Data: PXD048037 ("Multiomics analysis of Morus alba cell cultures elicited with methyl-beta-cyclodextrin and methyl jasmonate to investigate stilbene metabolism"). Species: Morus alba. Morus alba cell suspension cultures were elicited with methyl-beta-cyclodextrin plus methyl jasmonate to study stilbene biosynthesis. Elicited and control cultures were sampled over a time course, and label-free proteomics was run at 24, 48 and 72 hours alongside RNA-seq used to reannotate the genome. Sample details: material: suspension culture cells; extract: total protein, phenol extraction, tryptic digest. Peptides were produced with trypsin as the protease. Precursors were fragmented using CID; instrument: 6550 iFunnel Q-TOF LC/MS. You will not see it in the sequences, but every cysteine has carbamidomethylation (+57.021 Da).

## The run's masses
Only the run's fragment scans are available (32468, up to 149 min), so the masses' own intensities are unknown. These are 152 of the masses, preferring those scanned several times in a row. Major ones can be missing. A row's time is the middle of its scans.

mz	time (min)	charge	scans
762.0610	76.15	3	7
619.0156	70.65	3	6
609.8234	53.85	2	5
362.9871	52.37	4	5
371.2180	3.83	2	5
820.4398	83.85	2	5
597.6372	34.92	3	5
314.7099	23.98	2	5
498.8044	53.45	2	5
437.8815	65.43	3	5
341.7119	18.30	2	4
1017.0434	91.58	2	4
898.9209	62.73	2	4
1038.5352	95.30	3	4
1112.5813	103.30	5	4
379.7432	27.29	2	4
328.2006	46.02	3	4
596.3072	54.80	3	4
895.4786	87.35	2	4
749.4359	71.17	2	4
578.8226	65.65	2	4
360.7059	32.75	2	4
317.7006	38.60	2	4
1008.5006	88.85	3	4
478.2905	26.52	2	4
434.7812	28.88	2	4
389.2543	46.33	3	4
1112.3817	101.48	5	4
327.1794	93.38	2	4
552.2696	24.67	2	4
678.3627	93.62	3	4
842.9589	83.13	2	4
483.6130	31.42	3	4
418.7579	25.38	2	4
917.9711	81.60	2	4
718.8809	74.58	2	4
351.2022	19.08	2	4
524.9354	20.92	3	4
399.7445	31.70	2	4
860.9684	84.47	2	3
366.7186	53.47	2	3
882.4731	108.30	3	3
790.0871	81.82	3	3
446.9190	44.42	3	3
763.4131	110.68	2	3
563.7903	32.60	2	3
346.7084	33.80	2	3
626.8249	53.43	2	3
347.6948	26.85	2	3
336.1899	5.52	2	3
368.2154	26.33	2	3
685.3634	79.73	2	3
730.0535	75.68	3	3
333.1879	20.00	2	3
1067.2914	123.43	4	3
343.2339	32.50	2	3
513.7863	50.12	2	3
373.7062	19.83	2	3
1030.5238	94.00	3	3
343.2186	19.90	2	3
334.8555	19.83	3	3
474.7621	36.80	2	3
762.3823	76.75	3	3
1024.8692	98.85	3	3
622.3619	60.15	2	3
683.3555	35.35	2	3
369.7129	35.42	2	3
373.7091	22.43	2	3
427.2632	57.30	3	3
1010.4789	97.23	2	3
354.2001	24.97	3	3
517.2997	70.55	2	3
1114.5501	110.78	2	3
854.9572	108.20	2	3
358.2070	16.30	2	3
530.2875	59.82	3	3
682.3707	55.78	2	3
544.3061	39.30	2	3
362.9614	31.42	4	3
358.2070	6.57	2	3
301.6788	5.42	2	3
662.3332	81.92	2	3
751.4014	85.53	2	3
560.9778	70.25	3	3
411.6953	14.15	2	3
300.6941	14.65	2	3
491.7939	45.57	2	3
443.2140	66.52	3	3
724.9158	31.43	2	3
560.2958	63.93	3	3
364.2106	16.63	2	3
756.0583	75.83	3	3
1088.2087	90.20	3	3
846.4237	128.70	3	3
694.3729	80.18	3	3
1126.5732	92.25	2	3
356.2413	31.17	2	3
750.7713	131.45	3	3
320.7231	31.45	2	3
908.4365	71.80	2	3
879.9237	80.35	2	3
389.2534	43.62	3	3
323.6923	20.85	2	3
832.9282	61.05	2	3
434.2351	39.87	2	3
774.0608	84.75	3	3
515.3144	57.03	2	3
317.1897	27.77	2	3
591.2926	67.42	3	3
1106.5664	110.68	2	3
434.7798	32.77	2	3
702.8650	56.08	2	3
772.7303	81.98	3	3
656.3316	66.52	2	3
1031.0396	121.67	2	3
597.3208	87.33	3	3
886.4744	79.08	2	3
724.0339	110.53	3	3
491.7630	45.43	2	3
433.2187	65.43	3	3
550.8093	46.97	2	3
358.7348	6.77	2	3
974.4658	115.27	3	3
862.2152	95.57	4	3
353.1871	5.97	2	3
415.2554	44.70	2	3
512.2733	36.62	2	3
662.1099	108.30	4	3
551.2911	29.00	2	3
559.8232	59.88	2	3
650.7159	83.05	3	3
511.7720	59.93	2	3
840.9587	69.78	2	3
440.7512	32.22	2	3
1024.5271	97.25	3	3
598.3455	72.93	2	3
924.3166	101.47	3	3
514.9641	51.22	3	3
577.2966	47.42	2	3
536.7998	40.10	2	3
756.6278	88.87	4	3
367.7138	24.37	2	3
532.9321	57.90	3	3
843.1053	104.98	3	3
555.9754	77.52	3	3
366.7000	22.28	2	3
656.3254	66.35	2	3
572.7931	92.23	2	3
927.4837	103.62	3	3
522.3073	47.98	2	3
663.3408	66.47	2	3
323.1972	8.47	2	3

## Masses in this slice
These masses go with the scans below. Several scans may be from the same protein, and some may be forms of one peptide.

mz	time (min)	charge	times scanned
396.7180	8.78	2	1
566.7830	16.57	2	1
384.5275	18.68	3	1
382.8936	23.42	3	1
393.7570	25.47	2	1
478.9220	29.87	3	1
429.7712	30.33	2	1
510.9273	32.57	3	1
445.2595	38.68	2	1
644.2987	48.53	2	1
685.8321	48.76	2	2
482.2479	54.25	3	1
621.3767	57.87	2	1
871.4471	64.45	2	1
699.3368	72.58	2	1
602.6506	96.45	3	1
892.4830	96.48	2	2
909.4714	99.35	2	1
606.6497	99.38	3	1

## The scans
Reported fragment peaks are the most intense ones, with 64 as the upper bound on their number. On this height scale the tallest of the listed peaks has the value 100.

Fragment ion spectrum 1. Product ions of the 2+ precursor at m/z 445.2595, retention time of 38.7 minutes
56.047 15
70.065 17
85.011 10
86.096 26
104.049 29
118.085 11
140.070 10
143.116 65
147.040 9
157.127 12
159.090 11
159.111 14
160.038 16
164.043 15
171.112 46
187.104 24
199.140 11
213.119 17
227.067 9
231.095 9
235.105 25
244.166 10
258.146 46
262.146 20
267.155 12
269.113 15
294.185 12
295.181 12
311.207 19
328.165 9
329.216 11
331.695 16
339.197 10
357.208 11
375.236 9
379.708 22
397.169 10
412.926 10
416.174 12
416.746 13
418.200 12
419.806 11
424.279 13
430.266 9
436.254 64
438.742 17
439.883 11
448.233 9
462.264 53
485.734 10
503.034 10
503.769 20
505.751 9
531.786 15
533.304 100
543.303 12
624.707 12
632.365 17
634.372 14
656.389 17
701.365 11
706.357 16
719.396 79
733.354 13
Annotated peaks: y2 = 262.15 | y3 = 375.24 | y4 = 462.26 | y5 = 533.30 | y5++ = 267.16 | y6 = 632.37 | y7 = 719.40 | y8++ = 416.75 | b2 = 171.11 | b3 = 258.15 | b4 = 357.21 | b4-H2O = 339.20 | a2 = 143.12 | a4 = 329.22 | prec-H2O++ = 436.25 | L/I immonium = 86.10
Proposed peptide: GLSVASLSR (near certain, 99%)

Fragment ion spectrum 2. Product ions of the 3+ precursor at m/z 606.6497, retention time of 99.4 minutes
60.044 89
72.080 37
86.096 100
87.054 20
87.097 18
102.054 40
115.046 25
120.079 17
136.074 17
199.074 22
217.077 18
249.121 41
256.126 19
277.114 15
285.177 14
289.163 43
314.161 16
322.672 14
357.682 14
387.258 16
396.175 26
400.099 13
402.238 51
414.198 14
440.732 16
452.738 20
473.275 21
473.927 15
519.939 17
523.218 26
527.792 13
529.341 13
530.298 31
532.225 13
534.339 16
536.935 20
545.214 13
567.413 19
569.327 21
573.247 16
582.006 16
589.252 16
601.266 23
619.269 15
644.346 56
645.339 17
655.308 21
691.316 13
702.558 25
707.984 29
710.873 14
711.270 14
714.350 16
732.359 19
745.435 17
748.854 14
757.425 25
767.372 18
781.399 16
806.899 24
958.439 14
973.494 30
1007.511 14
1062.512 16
Annotated peaks: y3 = 289.16 | y4 = 402.24 | y5 = 530.30 | y6 = 644.35 | y6++ = 322.67 | y7 = 757.43 | y9 = 973.49 | b2 = 277.11 | b5 = 532.23 | b6 = 619.27 | b7 = 732.36 | y6-NH3++ = 314.16 | b6-H2O = 601.27 | b7-H2O = 714.35 | a1 = 102.05 | a2 = 249.12 | internal SPA = 256.13 | internal PASLLS = 569.33 | S immonium = 60.04 | L/I immonium = 86.10 | N immonium = 87.05 | F immonium = 120.08
Proposed peptide: EFSPASLLSELNQIGGR (near certain, 99%)

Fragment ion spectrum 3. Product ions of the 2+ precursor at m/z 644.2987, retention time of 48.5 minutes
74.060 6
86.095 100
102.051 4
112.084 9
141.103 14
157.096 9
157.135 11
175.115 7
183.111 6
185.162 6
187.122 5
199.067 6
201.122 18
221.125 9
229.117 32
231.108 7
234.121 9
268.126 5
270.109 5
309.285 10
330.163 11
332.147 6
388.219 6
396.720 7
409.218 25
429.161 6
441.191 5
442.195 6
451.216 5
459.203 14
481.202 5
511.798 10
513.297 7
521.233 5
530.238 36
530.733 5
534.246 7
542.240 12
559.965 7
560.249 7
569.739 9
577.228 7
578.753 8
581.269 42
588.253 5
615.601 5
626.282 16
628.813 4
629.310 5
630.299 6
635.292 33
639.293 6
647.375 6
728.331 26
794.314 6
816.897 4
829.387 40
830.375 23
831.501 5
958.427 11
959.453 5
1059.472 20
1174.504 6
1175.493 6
Annotated peaks: y3 = 409.22 | y5 = 581.27 | y6 = 728.33 | y7 = 829.39 | y8 = 958.43 | y9 = 1059.47 | y9++ = 530.24 | y10 = 1174.50 | b2 = 229.12 | b3 = 330.16 | b4 = 459.20 | b5 = 560.25 | y9-H2O++ = 521.23 | y10-H2O++ = 578.75 | b4-H2O = 441.19 | b5-H2O = 542.24 | a2 = 201.12 | prec-H2O++ = 635.29 | internal TET = 332.15 | T immonium = 74.06 | L/I immonium = 86.10
Proposed peptide: IDTETFGDFSR (near certain, 99%)

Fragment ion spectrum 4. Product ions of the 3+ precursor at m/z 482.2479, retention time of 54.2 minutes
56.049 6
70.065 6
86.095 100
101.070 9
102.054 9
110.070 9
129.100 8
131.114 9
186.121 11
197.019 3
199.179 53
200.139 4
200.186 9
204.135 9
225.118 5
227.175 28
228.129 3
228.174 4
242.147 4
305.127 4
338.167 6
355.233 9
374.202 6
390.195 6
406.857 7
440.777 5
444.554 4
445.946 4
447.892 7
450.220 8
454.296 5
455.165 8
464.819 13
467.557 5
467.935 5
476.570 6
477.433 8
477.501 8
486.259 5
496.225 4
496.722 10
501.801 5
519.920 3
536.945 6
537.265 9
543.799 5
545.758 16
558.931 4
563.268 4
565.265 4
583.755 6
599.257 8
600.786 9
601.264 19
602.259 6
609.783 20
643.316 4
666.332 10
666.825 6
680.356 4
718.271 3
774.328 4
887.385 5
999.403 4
Annotated peaks: y2 = 204.14 | y4 = 390.20 | y5 = 537.27 | y9++ = 496.23 | y10++ = 545.76 | y11++ = 609.78 | y11+++ = 406.86 | y12++ = 666.33 | y12+++ = 444.55 | b2 = 227.18 | b3 = 355.23 | b4 = 454.30 | y11-H2O++ = 600.79 | y11-NH3++ = 601.26 | a2 = 199.18 | prec-NH3+++ = 476.57 | internal LQ = 242.15 | L/I immonium = 86.10 | Q immonium = 101.07 | H immonium = 110.07
Proposed peptide: ILQVADMHFADGK (near certain, 99%)

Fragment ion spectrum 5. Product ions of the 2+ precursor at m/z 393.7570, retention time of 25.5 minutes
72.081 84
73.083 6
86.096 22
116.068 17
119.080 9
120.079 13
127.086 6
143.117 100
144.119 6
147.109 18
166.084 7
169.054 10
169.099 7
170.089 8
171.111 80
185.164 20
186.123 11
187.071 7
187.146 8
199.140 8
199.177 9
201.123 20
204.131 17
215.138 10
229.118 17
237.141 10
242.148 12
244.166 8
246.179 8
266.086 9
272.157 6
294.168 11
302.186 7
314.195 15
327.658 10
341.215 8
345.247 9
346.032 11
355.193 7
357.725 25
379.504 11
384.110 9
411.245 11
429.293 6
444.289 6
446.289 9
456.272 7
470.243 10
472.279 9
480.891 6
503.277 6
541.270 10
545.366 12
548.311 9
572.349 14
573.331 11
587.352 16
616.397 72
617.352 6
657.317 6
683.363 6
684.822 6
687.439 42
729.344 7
Annotated peaks: y1 = 147.11 | y2 = 246.18 | y3 = 345.25 | y4 = 446.29 | y5 = 545.37 | y6 = 616.40 | y7 = 687.44 | b2 = 171.11 | b3 = 242.15 | b4 = 341.22 | y4-NH3++ = 215.14 | a2 = 143.12 | internal VT = 201.12 | internal AVT = 272.16 | V immonium = 72.08 | V immonium isotope = 73.08 | a2 isotope = 144.12
Proposed peptide: VAAVTVVK (near certain, 99%)

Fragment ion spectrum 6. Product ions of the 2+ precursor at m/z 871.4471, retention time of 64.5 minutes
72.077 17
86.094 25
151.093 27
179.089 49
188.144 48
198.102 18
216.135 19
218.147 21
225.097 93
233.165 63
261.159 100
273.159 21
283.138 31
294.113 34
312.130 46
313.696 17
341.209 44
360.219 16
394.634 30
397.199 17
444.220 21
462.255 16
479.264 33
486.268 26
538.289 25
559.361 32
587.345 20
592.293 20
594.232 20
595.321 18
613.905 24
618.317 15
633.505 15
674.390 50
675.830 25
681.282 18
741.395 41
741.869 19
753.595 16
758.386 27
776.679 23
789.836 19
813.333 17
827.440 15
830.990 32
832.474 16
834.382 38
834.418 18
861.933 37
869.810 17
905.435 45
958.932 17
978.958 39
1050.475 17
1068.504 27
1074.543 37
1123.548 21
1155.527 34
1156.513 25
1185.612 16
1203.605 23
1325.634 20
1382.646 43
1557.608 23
Annotated peaks: y5 = 618.32 | y7 = 834.38 | y8 = 905.44 | y9 = 1068.50 | y10 = 1155.53 | y12 = 1325.63 | y13 = 1382.65 | b2 = 261.16 | b6 = 587.35 | b7 = 674.39 | y4-NH3 = 486.27 | y8-H2O++ = 444.22 | y9-H2O = 1050.48 | a2 = 233.17 | a6 = 559.36 | L/I immonium = 86.09
Proposed peptide: LFVGGLSYATDDQSLR (near certain, 99%)

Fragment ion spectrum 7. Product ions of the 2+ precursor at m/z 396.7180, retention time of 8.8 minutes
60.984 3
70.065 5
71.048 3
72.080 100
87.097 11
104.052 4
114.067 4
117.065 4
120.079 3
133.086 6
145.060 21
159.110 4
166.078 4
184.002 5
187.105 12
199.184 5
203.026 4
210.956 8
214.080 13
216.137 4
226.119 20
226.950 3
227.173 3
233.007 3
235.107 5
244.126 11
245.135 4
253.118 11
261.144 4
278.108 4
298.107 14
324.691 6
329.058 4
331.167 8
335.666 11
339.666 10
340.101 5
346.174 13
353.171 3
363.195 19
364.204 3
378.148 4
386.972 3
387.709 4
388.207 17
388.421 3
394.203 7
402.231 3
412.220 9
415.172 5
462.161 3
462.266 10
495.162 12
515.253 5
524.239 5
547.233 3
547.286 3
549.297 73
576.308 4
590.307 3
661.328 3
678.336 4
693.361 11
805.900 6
Annotated peaks: y3 = 363.20 | y4 = 462.27 | y5 = 549.30 | y6++ = 324.69 | b2 = 145.06 | b3 = 244.13 | b4 = 331.17 | y3-NH3 = 346.17 | b3-H2O = 226.12 | b5-H2O = 412.22 | a2 = 117.07 | a3 = 216.14 | prec-H2O++ = 387.71 | prec-NH3++ = 388.21 | internal SV = 187.11 | V immonium = 72.08
Proposed peptide: GSVSVTSR (likely, 80%); alternatively anything else (long shot, 20%)

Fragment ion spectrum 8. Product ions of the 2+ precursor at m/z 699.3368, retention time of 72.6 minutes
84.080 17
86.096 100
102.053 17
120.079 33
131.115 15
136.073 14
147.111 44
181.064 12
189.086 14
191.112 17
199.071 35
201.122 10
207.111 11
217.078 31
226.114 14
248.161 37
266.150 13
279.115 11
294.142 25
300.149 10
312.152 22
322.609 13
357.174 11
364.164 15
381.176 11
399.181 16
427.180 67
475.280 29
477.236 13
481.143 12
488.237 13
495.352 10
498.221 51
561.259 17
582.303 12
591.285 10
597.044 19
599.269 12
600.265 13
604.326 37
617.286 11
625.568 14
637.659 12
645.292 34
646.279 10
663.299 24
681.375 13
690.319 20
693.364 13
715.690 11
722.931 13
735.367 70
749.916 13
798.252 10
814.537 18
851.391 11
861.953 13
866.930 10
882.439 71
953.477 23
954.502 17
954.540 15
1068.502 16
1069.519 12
Annotated peaks: y1 = 147.11 | y2 = 248.16 | y4 = 475.28 | y5 = 604.33 | y6 = 735.37 | y7 = 882.44 | y8 = 953.48 | y8++ = 477.24 | y9 = 1068.50 | b2 = 217.08 | b6 = 663.30 | y10-H2O++ = 582.30 | b2-H2O = 199.07 | b3-H2O = 312.15 | b4-H2O = 427.18 | b5-H2O = 498.22 | b6-H2O = 645.29 | a1 = 102.05 | a2 = 189.09 | prec-H2O++ = 690.32 | internal SL = 201.12 | internal FM = 279.12 | internal ENI = 357.17 | K-NH3 immonium = 84.08 | L/I immonium = 86.10 | F immonium = 120.08
Proposed peptide: ESLDAFMENITK (near certain, 99%)

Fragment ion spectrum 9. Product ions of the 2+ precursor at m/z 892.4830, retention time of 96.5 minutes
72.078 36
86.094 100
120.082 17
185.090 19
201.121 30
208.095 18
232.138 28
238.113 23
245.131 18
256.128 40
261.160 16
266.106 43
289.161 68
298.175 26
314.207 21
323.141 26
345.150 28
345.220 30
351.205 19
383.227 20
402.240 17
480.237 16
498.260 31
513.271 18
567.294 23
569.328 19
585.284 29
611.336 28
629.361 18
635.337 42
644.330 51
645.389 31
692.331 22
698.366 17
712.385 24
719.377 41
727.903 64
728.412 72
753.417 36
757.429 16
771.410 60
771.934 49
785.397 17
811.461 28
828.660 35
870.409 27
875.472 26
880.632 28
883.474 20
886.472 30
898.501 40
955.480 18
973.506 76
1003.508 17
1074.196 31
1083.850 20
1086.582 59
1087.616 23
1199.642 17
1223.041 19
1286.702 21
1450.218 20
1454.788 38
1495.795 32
Annotated peaks: y2 = 232.14 | y3 = 289.16 | y4 = 402.24 | y7 = 757.43 | y8 = 886.47 | y9 = 973.51 | y10 = 1086.58 | y12 = 1286.70 | y14 = 1454.79 | y14++ = 727.90 | y15++ = 771.41 | b5 = 498.26 | b6 = 585.28 | b7 = 698.37 | b8 = 811.46 | b9 = 898.50 | b14 = 1495.80 | y5-NH3 = 513.27 | y9-H2O = 955.48 | y12-NH3++ = 635.34 | y14-NH3++ = 719.38 | b5-H2O = 480.24 | prec-H2O++ = 883.47 | internal SP = 185.09 | internal LS = 201.12 | internal SPA = 256.13 | internal LSP = 298.18 | internal SLL = 314.21 | internal PASLLS = 569.33 | L/I immonium = 86.09
Proposed peptide: ELSPASLLSELNQIGGR (near certain, 99%)

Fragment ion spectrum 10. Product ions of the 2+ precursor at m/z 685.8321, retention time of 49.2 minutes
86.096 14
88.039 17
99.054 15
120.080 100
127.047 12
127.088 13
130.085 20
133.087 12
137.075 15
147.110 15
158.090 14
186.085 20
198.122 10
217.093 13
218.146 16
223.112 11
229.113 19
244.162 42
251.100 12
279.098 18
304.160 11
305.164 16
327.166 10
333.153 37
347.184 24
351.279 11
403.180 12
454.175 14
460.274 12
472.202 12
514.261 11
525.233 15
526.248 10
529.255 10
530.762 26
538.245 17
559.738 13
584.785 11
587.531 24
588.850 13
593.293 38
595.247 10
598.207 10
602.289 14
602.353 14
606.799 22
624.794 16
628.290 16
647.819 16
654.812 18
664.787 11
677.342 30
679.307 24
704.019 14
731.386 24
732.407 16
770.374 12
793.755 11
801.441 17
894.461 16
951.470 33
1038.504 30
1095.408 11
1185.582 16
Annotated peaks: y1 = 147.11 | y2 = 218.15 | y3 = 347.18 | y4 = 460.27 | y7 = 731.39 | y8 = 894.46 | y9 = 951.47 | y10 = 1038.50 | y11 = 1185.58 | y11++ = 593.29 | b2 = 186.09 | b3 = 333.15 | y1-NH3 = 130.09 | y11-NH3++ = 584.79 | a2 = 158.09 | a3 = 305.16 | L/I immonium = 86.10 | D immonium = 88.04 | F immonium = 120.08
Proposed peptide: NAFSGYGDVIEAK (near certain, 99%)

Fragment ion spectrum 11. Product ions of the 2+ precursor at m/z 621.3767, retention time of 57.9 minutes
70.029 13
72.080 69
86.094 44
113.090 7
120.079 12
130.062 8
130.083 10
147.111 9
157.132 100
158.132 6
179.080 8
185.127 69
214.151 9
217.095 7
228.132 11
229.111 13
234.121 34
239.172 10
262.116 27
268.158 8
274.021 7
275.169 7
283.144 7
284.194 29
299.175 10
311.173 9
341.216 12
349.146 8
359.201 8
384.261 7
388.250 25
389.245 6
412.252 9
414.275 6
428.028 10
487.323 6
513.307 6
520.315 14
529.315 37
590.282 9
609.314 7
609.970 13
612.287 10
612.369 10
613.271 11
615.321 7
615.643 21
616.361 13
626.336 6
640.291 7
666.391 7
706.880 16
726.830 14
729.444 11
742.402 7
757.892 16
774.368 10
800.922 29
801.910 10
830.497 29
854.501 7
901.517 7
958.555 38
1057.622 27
Annotated peaks: y1 = 147.11 | y2 = 275.17 | y3 = 388.25 | y4 = 487.32 | y5 = 616.36 | y6 = 729.44 | y7 = 830.50 | y8 = 901.52 | y9 = 958.56 | y10 = 1057.62 | y10++ = 529.32 | b2 = 185.13 | b3 = 284.19 | b4 = 341.22 | b5 = 412.25 | b6 = 513.31 | b9 = 854.50 | y10-H2O++ = 520.32 | a2 = 157.13 | a5 = 384.26 | prec-H2O++ = 612.37 | internal VGA = 228.13 | V immonium = 72.08 | L/I immonium = 86.09
Proposed peptide: AIVGATLEVIQK (near certain, 99%)

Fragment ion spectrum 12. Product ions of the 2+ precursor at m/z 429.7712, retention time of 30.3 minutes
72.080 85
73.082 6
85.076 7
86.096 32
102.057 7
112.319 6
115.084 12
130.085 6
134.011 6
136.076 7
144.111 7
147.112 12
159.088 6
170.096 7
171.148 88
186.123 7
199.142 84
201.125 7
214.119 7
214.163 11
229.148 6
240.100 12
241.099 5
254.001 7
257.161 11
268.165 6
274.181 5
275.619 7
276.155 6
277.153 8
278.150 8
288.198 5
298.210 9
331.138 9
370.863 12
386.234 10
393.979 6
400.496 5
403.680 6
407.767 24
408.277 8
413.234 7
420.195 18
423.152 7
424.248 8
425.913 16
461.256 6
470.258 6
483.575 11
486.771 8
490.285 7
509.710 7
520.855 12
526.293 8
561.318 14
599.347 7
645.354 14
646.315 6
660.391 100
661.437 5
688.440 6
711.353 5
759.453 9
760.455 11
Annotated peaks: y1 = 147.11 | y2 = 276.16 | y4 = 490.29 | y5 = 561.32 | y6 = 660.39 | y7 = 759.45 | b2 = 199.14 | b3 = 298.21 | y1-NH3 = 130.09 | a2 = 171.15 | V immonium = 72.08 | L/I immonium = 86.10
Proposed peptide: VVVATLEK (near certain, 99%)

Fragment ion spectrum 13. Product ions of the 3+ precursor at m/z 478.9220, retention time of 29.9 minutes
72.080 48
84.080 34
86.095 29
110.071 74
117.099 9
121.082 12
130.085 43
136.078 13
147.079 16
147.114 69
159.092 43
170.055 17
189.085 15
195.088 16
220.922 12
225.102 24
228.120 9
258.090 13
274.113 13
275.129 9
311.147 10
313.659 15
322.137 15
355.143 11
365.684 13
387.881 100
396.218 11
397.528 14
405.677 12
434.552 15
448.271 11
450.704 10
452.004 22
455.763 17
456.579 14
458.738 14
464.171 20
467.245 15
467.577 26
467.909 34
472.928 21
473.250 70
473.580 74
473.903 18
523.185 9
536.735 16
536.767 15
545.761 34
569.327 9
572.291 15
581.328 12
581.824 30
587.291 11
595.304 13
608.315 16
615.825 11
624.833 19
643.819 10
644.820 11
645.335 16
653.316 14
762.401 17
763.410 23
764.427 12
Annotated peaks: y1 = 147.11 | y8++ = 448.27 | y10++ = 581.33 | y11++ = 624.83 | b2 = 274.11 | b5 = 653.32 | b9++ = 545.76 | b11++ = 644.82 | y1-NH3 = 130.09 | y7-H2O = 764.43 | y11-H2O++ = 615.83 | prec-NH3+++ = 473.25 | V immonium = 72.08 | K-NH3 immonium = 84.08 | L/I immonium = 86.10 | H immonium = 110.07 | W immonium = 159.09 | prec-NH3+++ isotope = 473.58
Proposed peptide: WSHELVNHSVVK (likely, 75%); alternatively anything else (long shot, 25%)

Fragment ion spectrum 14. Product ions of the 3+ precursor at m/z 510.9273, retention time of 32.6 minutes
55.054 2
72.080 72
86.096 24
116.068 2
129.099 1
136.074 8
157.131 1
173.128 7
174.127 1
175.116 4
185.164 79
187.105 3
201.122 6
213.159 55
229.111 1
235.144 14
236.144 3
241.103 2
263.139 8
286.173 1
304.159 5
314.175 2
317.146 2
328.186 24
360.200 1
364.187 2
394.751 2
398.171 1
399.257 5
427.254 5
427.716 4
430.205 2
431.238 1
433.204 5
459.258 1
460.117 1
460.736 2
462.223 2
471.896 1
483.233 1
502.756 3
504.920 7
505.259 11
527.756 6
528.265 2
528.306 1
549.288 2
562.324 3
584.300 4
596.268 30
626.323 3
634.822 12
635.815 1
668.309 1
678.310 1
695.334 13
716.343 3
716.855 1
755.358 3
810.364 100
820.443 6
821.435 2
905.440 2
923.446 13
Annotated peaks: y1 = 175.12 | y6 = 755.36 | y7++ = 427.72 | y9++ = 527.76 | y10++ = 584.30 | y11++ = 634.82 | y12++ = 716.34 | b2 = 263.14 | b3 = 364.19 | y8-H2O++ = 483.23 | b4-H2O = 459.26 | a2 = 235.14 | prec-H2O+++ = 504.92 | prec-NH3+++ = 505.26 | V immonium = 72.08 | L/I immonium = 86.10 | Y immonium = 136.07
Proposed peptide: VYTLAEVSQHNNR (near certain, 99%)
Likely interfering peptide: VLDVYEER (2+, m/z 511.76): b2 = 213.16 | y2 = 304.16 | b3 = 328.19 | b4 = 427.25 | y3 = 433.20 | y4 = 596.27 | y5 = 695.33 | y6 = 810.36 | y7 = 923.45

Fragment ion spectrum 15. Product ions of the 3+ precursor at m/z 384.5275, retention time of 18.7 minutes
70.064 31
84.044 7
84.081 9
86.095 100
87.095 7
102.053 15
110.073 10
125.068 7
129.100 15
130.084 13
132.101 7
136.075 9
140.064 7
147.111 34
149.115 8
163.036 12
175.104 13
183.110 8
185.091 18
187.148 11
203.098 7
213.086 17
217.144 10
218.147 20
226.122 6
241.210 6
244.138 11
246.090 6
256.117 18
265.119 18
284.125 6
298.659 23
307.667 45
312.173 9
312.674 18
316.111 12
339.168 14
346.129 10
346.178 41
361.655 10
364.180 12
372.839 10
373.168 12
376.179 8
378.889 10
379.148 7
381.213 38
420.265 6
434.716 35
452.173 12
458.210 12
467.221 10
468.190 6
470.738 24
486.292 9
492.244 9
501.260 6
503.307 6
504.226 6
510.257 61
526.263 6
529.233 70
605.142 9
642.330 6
Annotated peaks: y1 = 147.11 | y2 = 218.15 | y3 = 381.21 | y4 = 510.26 | y5++ = 312.17 | b5 = 529.23 | b5++ = 265.12 | b6 = 642.33 | y1-NH3 = 130.08 | y3-NH3 = 364.18 | y4-H2O = 492.24 | b5-H2O++ = 256.12 | internal EDA = 316.11 | E-H2O immonium = 84.04 | K-NH3 immonium = 84.08 | L/I immonium = 86.10 | E immonium = 102.05 | Y immonium = 136.08
Proposed peptide: GREDAIEYAK (near certain, 98%)

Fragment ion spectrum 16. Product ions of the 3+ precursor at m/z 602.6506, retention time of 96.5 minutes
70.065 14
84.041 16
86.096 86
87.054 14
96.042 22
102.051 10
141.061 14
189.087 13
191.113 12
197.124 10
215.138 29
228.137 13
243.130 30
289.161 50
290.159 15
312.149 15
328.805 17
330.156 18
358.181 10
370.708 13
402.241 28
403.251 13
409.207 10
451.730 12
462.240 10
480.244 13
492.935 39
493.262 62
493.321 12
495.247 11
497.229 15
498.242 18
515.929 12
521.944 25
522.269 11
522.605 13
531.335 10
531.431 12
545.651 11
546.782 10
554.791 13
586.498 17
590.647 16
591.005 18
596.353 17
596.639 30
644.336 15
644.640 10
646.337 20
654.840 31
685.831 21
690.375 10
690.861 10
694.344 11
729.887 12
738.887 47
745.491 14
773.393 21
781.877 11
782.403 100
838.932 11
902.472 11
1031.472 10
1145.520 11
Compared with scan 9, the neutral mass is about 21.98 Da heavier. The peaks in common include scan 9's y3 and y4. Shifted by that mass, divided by the ion's charge: scan 9's y14++ to 738.89, y15++ to 782.40.
Annotated peaks: y3 = 289.16 | y4 = 402.24 | y6 = 644.34 | y9++ = 498.24 | y10++ = 554.79 | y12++ = 654.84 | y13++ = 690.38 | y14++ = 738.89 | y15++ = 782.40 | y16++ = 838.93 | b2 = 243.13 | y7-NH3++ = 370.71 | y12-NH3++ = 646.34 | y14-H2O++ = 729.89 | y15-H2O++ = 773.39 | b3-H2O = 312.15 | b4-H2O = 409.21 | b5-H2O = 480.24 | b10-H2O = 1031.47 | a2 = 215.14 | prec-H2O+++ = 596.64 | P immonium = 70.07 | L/I immonium = 86.10 | N immonium = 87.05
Proposed peptide: ELSPASLLSELNQIGGR plus a sodium ion in place of a proton (+21.982 Da), site not determined (very likely, 90%)

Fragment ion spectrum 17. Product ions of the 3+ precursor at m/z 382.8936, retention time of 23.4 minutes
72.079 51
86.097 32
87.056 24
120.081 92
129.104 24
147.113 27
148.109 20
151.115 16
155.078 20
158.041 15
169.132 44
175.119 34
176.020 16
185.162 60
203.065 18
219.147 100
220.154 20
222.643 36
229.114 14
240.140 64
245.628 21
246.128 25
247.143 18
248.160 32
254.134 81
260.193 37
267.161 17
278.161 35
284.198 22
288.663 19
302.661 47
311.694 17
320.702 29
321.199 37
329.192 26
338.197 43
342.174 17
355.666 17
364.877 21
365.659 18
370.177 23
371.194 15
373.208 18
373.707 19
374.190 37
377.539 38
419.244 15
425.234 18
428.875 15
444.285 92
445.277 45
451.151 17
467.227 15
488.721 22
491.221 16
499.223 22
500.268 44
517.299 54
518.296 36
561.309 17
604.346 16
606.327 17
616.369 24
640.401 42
Annotated peaks: y1 = 147.11 | y2 = 248.16 | y4 = 444.29 | y4++ = 222.64 | y6 = 640.40 | y6++ = 320.70 | b4++ = 254.13 | b5++ = 302.66 | y6-H2O++ = 311.69 | b4-NH3++ = 245.63 | a1 = 129.10 | V immonium = 72.08 | N immonium = 87.06
Proposed peptide: [+27.9949]-KHNVPVPVTK (likely, 70%); alternatively anything else (long shot, 30%)

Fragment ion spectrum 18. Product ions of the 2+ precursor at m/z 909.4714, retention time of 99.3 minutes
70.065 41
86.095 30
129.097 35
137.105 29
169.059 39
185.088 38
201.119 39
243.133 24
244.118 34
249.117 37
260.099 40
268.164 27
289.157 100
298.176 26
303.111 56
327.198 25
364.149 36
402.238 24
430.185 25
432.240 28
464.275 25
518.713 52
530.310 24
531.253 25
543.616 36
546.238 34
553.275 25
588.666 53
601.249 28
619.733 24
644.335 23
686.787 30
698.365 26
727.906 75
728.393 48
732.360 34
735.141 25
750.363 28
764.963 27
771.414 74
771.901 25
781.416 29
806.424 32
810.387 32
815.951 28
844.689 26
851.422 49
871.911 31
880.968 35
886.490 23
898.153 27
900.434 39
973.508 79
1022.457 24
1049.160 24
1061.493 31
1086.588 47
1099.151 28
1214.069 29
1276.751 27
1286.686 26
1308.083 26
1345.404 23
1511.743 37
The same neutral mass as scan 2, at another charge and at about the same time. Recurring here: scan 2's b7, y3, y5, y6 and y9.
Annotated peaks: y3 = 289.16 | y5 = 530.31 | y6 = 644.34 | y8 = 886.49 | y9 = 973.51 | y10 = 1086.59 | y12 = 1286.69 | y14++ = 727.91 | y15++ = 771.41 | b3 = 364.15 | b7 = 732.36 | P immonium = 70.07 | L/I immonium = 86.10
Proposed peptide: EFSPASLLSELNQIGGR (near certain, 99%)

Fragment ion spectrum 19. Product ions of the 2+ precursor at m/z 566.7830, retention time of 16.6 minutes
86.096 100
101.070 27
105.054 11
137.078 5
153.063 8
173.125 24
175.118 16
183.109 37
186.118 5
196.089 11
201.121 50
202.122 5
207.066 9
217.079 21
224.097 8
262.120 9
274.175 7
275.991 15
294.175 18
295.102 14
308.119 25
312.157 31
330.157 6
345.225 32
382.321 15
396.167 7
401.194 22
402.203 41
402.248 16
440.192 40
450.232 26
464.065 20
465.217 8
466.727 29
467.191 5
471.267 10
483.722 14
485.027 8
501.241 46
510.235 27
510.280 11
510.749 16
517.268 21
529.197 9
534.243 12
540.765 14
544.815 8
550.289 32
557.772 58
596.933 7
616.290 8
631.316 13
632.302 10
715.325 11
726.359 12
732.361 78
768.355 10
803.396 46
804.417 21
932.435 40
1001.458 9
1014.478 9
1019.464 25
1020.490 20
Annotated peaks: y1 = 175.12 | y3 = 345.23 | y4 = 402.25 | y5 = 517.27 | y6 = 631.32 | y7 = 732.36 | y8 = 803.40 | y8++ = 402.20 | y9 = 932.44 | y9++ = 466.73 | y10 = 1019.46 | y10++ = 510.24 | b2 = 201.12 | b4 = 401.19 | b6 = 616.29 | y7-NH3 = 715.33 | y10-H2O = 1001.46 | y10-H2O++ = 501.24 | b2-H2O = 183.11 | b3-H2O = 312.16 | a2 = 173.13 | prec-H2O++ = 557.77 | internal SE = 217.08 | L/I immonium = 86.10
Proposed peptide: ISEATNN[+0.9840]GGLR (near certain, 98%)

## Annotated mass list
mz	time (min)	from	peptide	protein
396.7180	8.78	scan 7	GSVSVTSR (uncertain)	argininosuccinate synthase (W9S1K2), if the peptide is right
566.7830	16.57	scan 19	ISEATNN[+0.9840]GGLR	argininosuccinate synthase (W9S1K2)
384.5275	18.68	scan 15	GREDAIEYAK	argininosuccinate synthase (W9S1K2)
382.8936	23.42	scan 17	[+27.9949]-KHNVPVPVTK (uncertain)	argininosuccinate synthase (W9S1K2), if the peptide is right
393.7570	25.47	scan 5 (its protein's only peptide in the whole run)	VAAVTVVK	Protein WEAK CHLOROPLAST MOVEMENT UNDER BLUE LIGHT 1 (W9SAM1) (rests on one peptide)
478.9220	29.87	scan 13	WSHELVNHSVVK (uncertain)	-
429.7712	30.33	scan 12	VVVATLEK	Putative inactive purple acid phosphatase 29 (W9SKC4)
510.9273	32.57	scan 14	VYTLAEVSQHNNR	Cytochrome b5 (W9SDR1)
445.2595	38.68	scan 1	GLSVASLSR	NAD(P)-binding domain-containing protein (W9S7D6)
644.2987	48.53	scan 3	IDTETFGDFSR	Protein decapping 5 (W9QTF9)
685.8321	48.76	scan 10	NAFSGYGDVIEAK	Glycine-rich RNA-binding protein 2 (W9SKJ8)
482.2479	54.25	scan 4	ILQVADMHFADGK	Putative inactive purple acid phosphatase 29 (W9SKC4)
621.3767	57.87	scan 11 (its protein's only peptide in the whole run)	AIVGATLEVIQK	Large ribosomal subunit protein eL24 (W9SJ04) (rests on one peptide)
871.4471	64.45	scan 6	LFVGGLSYATDDQSLR	Glycine-rich RNA-binding protein 2 (W9SKJ8)
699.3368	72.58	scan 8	ESLDAFMENITK	argininosuccinate synthase (W9S1K2)
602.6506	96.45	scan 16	ELSPASLLSELNQIGGR plus a sodium ion in place of a proton (+21.982 Da), site not determined	argininosuccinate synthase (W9S1K2)
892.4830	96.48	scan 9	ELSPASLLSELNQIGGR	argininosuccinate synthase (W9S1K2)
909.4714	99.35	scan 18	EFSPASLLSELNQIGGR	argininosuccinate synthase (W9S1K2)
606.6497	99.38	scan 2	EFSPASLLSELNQIGGR	argininosuccinate synthase (W9S1K2)

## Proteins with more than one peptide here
- Scans 2, 8, 9, 15, 16, 18 and 19: 5 peptides of argininosuccinate synthase (L484_002180, W9S1K2, Morus notabilis). These scans cover residues 163-172, 246-262, 334-345, 514-524 and 760-776 of its 925 residues. Scans 7 and 17 may belong here too.
- Scans 4 and 12: 2 peptides of Putative inactive purple acid phosphatase 29 (L484_019586, W9SKC4, Morus notabilis). These scans cover residues 71-83 and 360-367 of its 500 residues.
- Scans 6 and 10: 2 peptides of Glycine-rich RNA-binding protein 2 (L484_014790, W9SKJ8, Morus notabilis). These scans cover residues 64-92 of its 167 residues.